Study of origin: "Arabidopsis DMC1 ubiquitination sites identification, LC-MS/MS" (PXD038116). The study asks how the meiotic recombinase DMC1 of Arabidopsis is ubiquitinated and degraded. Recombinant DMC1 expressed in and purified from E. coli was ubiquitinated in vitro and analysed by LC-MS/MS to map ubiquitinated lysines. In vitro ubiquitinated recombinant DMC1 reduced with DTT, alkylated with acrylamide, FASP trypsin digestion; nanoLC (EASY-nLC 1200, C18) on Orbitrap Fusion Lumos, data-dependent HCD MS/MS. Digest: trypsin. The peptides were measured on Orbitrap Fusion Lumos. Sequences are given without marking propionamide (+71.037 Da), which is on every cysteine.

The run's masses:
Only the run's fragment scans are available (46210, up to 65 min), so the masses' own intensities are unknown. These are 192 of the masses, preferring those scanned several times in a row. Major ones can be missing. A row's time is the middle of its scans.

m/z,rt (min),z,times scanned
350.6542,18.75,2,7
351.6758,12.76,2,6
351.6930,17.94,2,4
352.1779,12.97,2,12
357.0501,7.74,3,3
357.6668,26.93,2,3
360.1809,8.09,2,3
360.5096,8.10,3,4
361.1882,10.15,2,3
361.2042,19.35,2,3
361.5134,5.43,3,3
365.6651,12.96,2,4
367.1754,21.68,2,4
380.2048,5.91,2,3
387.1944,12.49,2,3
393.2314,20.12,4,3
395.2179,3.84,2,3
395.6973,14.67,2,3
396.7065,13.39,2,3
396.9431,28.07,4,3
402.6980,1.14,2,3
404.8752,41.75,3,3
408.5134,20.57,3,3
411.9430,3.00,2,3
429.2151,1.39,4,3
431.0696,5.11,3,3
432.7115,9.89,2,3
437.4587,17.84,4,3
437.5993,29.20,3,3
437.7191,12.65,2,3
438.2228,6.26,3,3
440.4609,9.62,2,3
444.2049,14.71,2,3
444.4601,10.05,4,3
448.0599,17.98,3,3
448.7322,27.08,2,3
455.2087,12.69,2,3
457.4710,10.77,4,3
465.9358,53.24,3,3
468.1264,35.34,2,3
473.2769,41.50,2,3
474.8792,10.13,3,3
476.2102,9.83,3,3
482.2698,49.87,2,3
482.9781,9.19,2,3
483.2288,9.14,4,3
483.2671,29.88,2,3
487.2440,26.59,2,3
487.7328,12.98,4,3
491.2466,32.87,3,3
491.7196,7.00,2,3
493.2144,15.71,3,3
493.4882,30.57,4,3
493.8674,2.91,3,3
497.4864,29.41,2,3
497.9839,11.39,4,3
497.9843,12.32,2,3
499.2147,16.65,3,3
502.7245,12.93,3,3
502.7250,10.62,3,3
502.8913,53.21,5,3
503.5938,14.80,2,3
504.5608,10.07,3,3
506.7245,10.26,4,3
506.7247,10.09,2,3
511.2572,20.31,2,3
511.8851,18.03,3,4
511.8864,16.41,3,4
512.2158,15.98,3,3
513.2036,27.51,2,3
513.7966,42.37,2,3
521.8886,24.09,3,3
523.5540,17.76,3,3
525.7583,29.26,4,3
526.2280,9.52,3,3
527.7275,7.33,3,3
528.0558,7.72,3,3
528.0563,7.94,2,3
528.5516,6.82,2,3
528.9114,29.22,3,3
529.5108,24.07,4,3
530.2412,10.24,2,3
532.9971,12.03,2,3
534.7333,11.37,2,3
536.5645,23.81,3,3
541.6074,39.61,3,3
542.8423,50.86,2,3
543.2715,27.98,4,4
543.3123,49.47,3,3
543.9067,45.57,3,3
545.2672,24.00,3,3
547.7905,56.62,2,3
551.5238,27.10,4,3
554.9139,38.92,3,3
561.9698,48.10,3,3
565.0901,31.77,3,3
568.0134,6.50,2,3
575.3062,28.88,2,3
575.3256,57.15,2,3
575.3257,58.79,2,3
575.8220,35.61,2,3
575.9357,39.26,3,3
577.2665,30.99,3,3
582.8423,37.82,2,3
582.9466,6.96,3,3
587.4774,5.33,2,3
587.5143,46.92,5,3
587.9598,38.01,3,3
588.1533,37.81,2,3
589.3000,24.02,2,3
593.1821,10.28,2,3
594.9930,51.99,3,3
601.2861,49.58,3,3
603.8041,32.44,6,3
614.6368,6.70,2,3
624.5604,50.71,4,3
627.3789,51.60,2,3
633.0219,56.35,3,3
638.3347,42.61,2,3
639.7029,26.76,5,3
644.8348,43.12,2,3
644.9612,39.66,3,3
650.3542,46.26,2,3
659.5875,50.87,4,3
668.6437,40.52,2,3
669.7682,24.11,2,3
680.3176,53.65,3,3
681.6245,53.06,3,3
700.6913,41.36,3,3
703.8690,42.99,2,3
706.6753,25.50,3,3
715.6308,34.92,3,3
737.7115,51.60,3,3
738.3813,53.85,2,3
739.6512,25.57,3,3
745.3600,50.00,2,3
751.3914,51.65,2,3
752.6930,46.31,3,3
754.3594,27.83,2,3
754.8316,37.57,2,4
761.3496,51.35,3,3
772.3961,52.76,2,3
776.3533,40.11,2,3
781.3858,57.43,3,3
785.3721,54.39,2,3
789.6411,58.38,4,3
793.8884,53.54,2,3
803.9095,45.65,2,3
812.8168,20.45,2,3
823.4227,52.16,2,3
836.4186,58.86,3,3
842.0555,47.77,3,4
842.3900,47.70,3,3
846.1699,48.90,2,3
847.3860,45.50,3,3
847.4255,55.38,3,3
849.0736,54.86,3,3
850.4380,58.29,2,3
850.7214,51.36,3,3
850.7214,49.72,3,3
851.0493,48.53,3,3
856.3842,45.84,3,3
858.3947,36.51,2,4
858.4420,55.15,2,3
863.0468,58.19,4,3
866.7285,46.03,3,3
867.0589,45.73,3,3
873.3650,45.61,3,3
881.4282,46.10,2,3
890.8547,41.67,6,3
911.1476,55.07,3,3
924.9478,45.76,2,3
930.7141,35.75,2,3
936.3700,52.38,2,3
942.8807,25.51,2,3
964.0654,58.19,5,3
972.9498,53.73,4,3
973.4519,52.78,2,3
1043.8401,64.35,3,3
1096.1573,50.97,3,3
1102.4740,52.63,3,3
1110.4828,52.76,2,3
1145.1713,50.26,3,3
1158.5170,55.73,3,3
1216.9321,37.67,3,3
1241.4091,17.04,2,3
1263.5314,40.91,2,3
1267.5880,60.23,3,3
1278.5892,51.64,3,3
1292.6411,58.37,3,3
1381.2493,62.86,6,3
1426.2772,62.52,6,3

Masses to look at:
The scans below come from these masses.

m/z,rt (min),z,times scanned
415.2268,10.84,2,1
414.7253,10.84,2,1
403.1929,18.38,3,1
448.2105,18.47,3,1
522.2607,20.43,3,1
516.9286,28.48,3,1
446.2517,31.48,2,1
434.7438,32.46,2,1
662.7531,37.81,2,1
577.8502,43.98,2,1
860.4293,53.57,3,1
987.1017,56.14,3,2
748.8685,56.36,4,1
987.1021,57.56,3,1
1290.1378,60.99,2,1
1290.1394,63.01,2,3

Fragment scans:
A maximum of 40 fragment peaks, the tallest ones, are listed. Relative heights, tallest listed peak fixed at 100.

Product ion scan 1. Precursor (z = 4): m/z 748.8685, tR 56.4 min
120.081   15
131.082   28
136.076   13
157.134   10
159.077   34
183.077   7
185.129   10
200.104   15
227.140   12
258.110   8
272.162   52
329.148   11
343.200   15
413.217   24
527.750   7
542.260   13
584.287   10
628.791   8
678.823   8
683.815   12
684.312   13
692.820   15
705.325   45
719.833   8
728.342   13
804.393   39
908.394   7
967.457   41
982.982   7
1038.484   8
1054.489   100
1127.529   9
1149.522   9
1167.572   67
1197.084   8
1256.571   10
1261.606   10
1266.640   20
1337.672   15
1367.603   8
Candidate sequences:
#1 SALAQEATQQHGTQGFAVLSYVYEHEK (prob. 0.99)
Annotated peaks: 413.217 y3 | 542.260 y4 | 705.325 y5 | 804.393 y6 | 967.457 y7 | 1054.489 y8 | 527.750 y8²⁺ | 1167.572 y9 | 584.287 y9²⁺ | 1266.640 y10 | 1337.672 y11 | 982.982 y17²⁺ | 1197.084 y21²⁺ | 1261.606 y22²⁺ | 159.077 b2 | 272.162 b3 | 343.200 b4 | 131.082 a2 | 157.134 int AL-CO | 185.129 int AL | 200.104 int AQ | 258.110 int QE | 329.148 int AQE | 120.081 immonium F | 136.076 immonium Y

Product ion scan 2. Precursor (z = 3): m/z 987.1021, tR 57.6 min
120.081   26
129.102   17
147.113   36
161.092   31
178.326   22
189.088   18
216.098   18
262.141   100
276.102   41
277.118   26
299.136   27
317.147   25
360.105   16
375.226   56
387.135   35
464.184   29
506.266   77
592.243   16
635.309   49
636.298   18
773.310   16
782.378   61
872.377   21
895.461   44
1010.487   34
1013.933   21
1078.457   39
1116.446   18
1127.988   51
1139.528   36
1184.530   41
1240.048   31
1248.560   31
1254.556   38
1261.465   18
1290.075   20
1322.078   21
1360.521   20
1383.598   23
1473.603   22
Candidate sequences:
#1 TSQM(ox)QLVEREENDEDEDLFEMIDK (prob. 0.99)
Annotated peaks: 147.113 y1 | 262.141 y2 | 375.226 y3 | 506.266 y4 | 635.309 y5 | 782.378 y6 | 895.461 y7 | 1010.487 y8 | 1139.528 y9 | 1254.556 y10 | 1383.598 y11 | 1013.933 y16²⁺ | 1078.457 y17²⁺ | 1127.988 y18²⁺ | 1184.530 y19²⁺ | 1248.560 y20²⁺ | 1322.078 y21²⁺ | 189.088 b2 | 317.147 b3 | 464.184 b4 | 592.243 b5 | 129.102 y1-H2O | 1240.048 y20-NH3²⁺ | 1290.075 y21-CH4SO²⁺ | 299.136 b3-H2O | 161.092 a2 | 216.098 int SQ | 276.102 int QM(ox) | 277.118 int FE | 360.105 int DED | 120.081 immonium F

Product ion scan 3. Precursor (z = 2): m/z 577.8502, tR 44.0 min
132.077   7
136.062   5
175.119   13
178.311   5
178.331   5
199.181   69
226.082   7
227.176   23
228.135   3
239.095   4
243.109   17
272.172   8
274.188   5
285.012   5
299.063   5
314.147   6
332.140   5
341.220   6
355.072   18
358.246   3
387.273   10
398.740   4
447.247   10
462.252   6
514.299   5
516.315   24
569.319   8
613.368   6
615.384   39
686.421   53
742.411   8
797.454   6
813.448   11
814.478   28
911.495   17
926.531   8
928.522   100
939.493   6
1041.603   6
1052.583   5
Candidate sequences:
#1 LINQAVEIVR (prob. 0.99)
Annotated peaks: 175.119 y1 | 274.188 y2 | 387.273 y3 | 516.315 y4 | 615.384 y5 | 686.421 y6 | 814.478 y7 | 928.522 y8 | 1041.603 y9 | 227.176 b2 | 341.220 b3 | 797.454 y7-NH3 | 398.740 y7-H2O²⁺ | 911.495 y8-NH3 | 199.181 a2 | 228.135 int IN | 243.109 int NQ | 314.147 int NQA
Probably mixed in: QTLAEVIEPR, charge 2, m/z 578.32; its peaks: 272.172 y2 | 514.299 y4 | 613.368 y5 | 742.411 y6 | 813.448 y7 | 926.531 y8

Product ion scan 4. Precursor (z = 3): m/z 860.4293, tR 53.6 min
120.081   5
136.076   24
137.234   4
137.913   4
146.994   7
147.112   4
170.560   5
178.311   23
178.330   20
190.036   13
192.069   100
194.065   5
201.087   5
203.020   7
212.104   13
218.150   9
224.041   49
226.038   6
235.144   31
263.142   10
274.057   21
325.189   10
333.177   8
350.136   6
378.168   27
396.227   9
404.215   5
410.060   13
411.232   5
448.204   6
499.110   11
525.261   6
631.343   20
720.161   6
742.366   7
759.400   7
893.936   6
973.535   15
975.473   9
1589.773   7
Candidate sequences:
#1 VYDAPNLAEAEASFQITQGGIADAK (prob. 0.90)
Annotated peaks: 147.112 y1 | 218.150 y2 | 333.177 y3 | 404.215 y4 | 631.343 y7 | 759.400 y8 | 973.535 y10 | 263.142 b2 | 378.168 b3 | 742.366 y8-NH3 | 1589.773 y16-NH3 | 235.144 a2 | 325.189 int PNL | 350.136 int YDA | 396.227 int APNL | 120.081 immonium F | 136.076 immonium Y

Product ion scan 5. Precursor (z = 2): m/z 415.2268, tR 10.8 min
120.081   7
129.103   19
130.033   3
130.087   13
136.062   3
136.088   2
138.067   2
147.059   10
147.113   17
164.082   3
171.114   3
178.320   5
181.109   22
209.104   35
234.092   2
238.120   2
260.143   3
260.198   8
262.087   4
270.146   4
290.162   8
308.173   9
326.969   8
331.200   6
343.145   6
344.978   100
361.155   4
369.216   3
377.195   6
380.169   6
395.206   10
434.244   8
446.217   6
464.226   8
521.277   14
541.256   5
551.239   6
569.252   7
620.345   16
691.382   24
Candidate sequences:
#1 HAVSCLK isolated at M+1 (prob. 0.99)
Annotated peaks: 147.113 y1 | 260.198 y2 | 434.244 y3 | 521.277 y4 | 620.345 y5 | 691.382 y6 | 209.104 b2 | 308.173 b3 | 395.206 b4 | 569.252 b5 | 129.103 y1-H2O | 130.087 y1-NH3 | 290.162 b3-H2O | 377.195 b4-H2O | 551.239 b5-H2O | 181.109 a2 | 541.256 a5 | 171.114 int AV | 234.092 int SC-CO | 262.087 int SC | 343.145 int VSC-H2O | 361.155 int VSC

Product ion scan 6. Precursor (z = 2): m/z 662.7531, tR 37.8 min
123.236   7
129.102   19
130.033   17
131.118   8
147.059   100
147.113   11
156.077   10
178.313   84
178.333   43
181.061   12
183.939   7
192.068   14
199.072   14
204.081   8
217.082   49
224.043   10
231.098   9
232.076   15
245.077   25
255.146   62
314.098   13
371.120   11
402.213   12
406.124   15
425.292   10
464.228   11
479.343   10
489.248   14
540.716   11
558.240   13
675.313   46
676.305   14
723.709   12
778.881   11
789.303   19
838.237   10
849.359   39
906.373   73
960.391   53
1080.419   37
Candidate sequences:
#1 DECGCGESFHV (prob. 0.99)
Annotated peaks: 255.146 y2 | 402.213 y3 | 489.248 y4 | 675.313 y6 | 849.359 y7 | 906.373 y8 | 1080.419 y9 | 540.716 y9²⁺ | 245.077 b2 | 217.082 a2 | 406.124 int CGC

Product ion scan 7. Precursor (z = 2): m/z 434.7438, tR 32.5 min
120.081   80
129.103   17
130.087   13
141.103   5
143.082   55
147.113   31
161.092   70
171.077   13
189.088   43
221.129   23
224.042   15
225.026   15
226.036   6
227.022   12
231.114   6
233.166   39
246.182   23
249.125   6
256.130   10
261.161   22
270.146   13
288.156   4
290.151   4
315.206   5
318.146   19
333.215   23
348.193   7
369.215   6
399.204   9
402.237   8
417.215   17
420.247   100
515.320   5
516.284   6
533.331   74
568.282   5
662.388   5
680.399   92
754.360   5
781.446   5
Candidate sequences:
#1 STFISSVK (prob. 0.99)
Annotated peaks: 147.113 y1 | 246.182 y2 | 333.215 y3 | 420.247 y4 | 533.331 y5 | 680.399 y6 | 781.446 y7 | 189.088 b2 | 129.103 y1-H2O | 130.087 y1-NH3 | 315.206 y3-H2O | 402.237 y4-H2O | 515.320 y5-H2O | 662.388 y6-H2O | 171.077 b2-H2O | 318.146 b3-H2O | 161.092 a2 | 221.129 int TF-CO | 231.114 int TF-H2O | 233.166 int FI-CO | 249.125 int TF | 261.161 int FI | 270.146 int ISS-H2O | 288.156 int ISS | 348.193 int FIS | 120.081 immonium F

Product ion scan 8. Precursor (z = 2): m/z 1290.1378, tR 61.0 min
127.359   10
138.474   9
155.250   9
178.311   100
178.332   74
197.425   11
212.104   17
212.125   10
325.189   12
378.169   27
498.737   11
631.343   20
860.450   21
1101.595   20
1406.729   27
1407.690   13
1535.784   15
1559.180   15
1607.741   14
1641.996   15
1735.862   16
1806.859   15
Candidate sequences:
#1 VYDAPNLAEAEASFQITQGGIADAK (prob. 0.90)
Annotated peaks: 631.343 y7 | 860.450 y9 | 1101.595 y11 | 1406.729 y14 | 1535.784 y15 | 1735.862 y17 | 378.169 b3 | 325.189 int PNL

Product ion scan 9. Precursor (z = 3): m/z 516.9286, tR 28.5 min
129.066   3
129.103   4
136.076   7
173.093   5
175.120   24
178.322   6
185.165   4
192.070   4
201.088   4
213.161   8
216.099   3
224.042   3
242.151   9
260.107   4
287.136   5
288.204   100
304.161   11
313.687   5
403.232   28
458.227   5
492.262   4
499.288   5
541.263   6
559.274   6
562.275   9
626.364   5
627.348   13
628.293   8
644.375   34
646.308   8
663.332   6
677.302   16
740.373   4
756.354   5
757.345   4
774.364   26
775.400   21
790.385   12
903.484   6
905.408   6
Candidate sequences:
#1 KAEETSQMQLVER (prob. 0.99)
Annotated peaks: 175.120 y1 | 304.161 y2 | 403.232 y3 | 644.375 y5 | 903.484 y7 | 458.227 b4 | 559.274 b5 | 646.308 b6 | 774.364 b7 | 905.408 b8 | 287.136 y2-NH3 | 499.288 y4-NH3 | 626.364 y5-H2O | 627.348 y5-NH3 | 313.687 y5-H2O²⁺ | 541.263 b5-H2O | 628.293 b6-H2O | 756.354 b7-H2O | 757.345 b7-NH3 | 173.093 int AE-CO | 185.165 int LV-CO | 201.088 int AE | 213.161 int LV | 216.099 int SQ | 242.151 int QL | 260.107 int QM

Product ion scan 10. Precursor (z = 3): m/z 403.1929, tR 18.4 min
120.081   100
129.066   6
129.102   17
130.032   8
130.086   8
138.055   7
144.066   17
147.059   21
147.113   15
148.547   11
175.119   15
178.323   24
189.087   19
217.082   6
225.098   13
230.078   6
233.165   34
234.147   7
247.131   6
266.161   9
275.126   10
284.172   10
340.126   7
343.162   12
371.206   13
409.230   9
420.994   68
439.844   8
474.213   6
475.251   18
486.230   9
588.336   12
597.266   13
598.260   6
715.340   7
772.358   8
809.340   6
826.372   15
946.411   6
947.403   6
Candidate sequences:
#1 FICGTQDSHK isolated at M+1 (prob. 0.99)
Annotated peaks: 147.113 y1 | 284.172 y2 | 371.206 y3 | 486.230 y4 | 715.340 y6 | 772.358 y7 | 946.411 y8 | 129.102 y1-H2O | 130.086 y1-NH3 | 266.161 y2-H2O | 597.266 y5-NH3 | 474.213 b4-H2O | 233.165 a2 | 340.126 int DSH | 120.081 immonium F

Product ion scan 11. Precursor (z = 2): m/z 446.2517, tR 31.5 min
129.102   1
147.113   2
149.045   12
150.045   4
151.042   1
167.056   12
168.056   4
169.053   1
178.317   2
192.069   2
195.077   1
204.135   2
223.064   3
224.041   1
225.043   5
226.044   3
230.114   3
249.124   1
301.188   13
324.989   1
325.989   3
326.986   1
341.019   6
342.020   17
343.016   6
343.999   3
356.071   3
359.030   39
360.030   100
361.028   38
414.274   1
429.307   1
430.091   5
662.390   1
Candidate sequences:
#1 TQTFIPGK (prob. 0.90)
Annotated peaks: 147.113 y1 | 204.135 y2 | 301.188 y3 | 414.274 y4 | 662.390 y6 | 230.114 b2 | 129.102 y1-H2O

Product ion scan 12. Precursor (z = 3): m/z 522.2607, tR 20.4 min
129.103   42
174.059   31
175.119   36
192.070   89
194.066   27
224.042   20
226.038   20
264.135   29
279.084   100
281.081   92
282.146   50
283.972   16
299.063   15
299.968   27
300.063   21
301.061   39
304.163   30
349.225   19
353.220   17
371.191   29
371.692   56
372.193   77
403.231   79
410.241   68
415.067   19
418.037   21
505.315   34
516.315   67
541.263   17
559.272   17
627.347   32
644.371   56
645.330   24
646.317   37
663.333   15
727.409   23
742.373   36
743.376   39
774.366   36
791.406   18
Against scan 9, the neutral mass is about 16.00 Da heavier. Recurring here: that scan's b5, b7, y1, y2, y3 and y5.
Candidate sequences:
#1 KAEETSQM(ox)QLVER (prob. 0.99)
Annotated peaks: 175.119 y1 | 304.163 y2 | 403.231 y3 | 516.315 y4 | 644.371 y5 | 791.406 y6 | 559.272 b5 | 774.366 b7 | 627.347 y5-NH3 | 727.409 y6-CH4SO | 541.263 b5-H2O

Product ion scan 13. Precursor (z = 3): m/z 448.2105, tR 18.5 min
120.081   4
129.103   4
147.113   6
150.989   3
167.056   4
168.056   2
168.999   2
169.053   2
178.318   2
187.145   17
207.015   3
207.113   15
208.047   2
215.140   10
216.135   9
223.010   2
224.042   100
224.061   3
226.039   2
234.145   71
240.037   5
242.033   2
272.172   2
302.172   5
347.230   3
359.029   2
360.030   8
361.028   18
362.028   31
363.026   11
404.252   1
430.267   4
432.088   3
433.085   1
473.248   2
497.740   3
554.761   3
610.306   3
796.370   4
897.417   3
Candidate sequences:
#1 SFGGPTGEHNSPR (prob. 0.90)
Annotated peaks: 272.172 y2 | 473.248 y4 | 610.306 y5 | 796.370 y7 | 897.417 y8 | 497.740 y9²⁺ | 554.761 y11²⁺ | 207.113 a2 | 120.081 immonium F

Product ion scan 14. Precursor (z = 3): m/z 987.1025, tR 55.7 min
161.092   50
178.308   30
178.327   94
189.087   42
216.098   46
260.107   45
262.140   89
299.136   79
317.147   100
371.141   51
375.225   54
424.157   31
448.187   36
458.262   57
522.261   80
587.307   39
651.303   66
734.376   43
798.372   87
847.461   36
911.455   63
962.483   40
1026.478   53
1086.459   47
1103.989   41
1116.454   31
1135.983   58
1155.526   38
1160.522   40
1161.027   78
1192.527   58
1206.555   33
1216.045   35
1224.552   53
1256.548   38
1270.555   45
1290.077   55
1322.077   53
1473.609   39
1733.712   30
The same precursor as scan 2, but 2 min earlier. A modification may sit on another residue here, which would move the fragments between the two sites. Recurring here: scan 2's b2, b3, y2, y3 and y21²⁺.
Candidate sequences:
#1 TSQMQLVEREENDEDEDLFEM(ox)IDK (prob. 0.99)
Annotated peaks: 262.140 y2 | 375.225 y3 | 522.261 y4 | 651.303 y5 | 798.372 y6 | 911.455 y7 | 1026.478 y8 | 1155.526 y9 | 1270.555 y10 | 1086.459 y17²⁺ | 1135.983 y18²⁺ | 1192.527 y19²⁺ | 1256.548 y20²⁺ | 1322.077 y21²⁺ | 189.087 b2 | 317.147 b3 | 448.187 b4 | 458.262 y4-CH4SO | 587.307 y5-CH4SO | 734.376 y6-CH4SO | 847.461 y7-CH4SO | 962.483 y8-CH4SO | 1206.555 y10-CH4SO | 1103.989 y18-CH4SO²⁺ | 1160.522 y19-CH4SO²⁺ | 1224.552 y20-CH4SO²⁺ | 1290.077 y21-CH4SO²⁺ | 299.136 b3-H2O | 161.092 a2 | 216.098 int SQ | 260.107 int QM | 424.157 int FEM(ox) | 1161.027 y19-CH4SO²⁺ M+1

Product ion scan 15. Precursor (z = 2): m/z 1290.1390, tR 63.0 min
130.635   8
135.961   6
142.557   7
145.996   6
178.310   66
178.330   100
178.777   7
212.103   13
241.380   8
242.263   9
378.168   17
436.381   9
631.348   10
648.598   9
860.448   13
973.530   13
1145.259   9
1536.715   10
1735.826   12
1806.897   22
The same precursor as scan 8, but 2 min later. Shared peaks include scan 8's b3, y7, y9 and y17.
Candidate sequences:
#1 VYDAPNLAEAEASFQITQGGIADAK (prob. 0.90)
Annotated peaks: 631.348 y7 | 860.448 y9 | 973.530 y10 | 1735.826 y17 | 1806.897 y18 | 378.168 b3

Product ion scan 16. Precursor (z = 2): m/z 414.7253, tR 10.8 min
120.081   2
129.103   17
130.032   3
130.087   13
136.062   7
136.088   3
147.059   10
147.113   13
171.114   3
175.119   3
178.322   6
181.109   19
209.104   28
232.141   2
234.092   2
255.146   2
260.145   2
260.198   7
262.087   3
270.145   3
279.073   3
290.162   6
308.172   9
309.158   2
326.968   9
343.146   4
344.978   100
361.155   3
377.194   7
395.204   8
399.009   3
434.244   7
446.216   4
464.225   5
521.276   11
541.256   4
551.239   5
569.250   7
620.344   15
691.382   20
Candidate sequences:
#1 HAVSCLK (prob. 0.99)
Annotated peaks: 147.113 y1 | 260.198 y2 | 434.244 y3 | 521.276 y4 | 620.344 y5 | 691.382 y6 | 209.104 b2 | 308.172 b3 | 395.204 b4 | 569.250 b5 | 129.103 y1-H2O | 130.087 y1-NH3 | 290.162 b3-H2O | 377.194 b4-H2O | 551.239 b5-H2O | 181.109 a2 | 541.256 a5 | 171.114 int AV | 234.092 int SC-CO | 262.087 int SC | 343.146 int VSC-H2O | 361.155 int VSC

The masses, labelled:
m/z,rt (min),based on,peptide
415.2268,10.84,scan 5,HAVSCLK isolated at M+1
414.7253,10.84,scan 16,HAVSCLK
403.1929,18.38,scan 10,FICGTQDSHK isolated at M+1
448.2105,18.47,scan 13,SFGGPTGEHNSPR
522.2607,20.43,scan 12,KAEETSQM(ox)QLVER
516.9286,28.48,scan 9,KAEETSQMQLVER
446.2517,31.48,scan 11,TQTFIPGK
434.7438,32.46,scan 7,STFISSVK
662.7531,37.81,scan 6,DECGCGESFHV
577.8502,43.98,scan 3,LINQAVEIVR
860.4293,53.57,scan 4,VYDAPNLAEAEASFQITQGGIADAK
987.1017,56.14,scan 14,TSQMQLVEREENDEDEDLFEM(ox)IDK
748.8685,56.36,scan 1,SALAQEATQQHGTQGFAVLSYVYEHEK
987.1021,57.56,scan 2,TSQM(ox)QLVEREENDEDEDLFEMIDK
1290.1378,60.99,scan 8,VYDAPNLAEAEASFQITQGGIADAK
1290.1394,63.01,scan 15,VYDAPNLAEAEASFQITQGGIADAK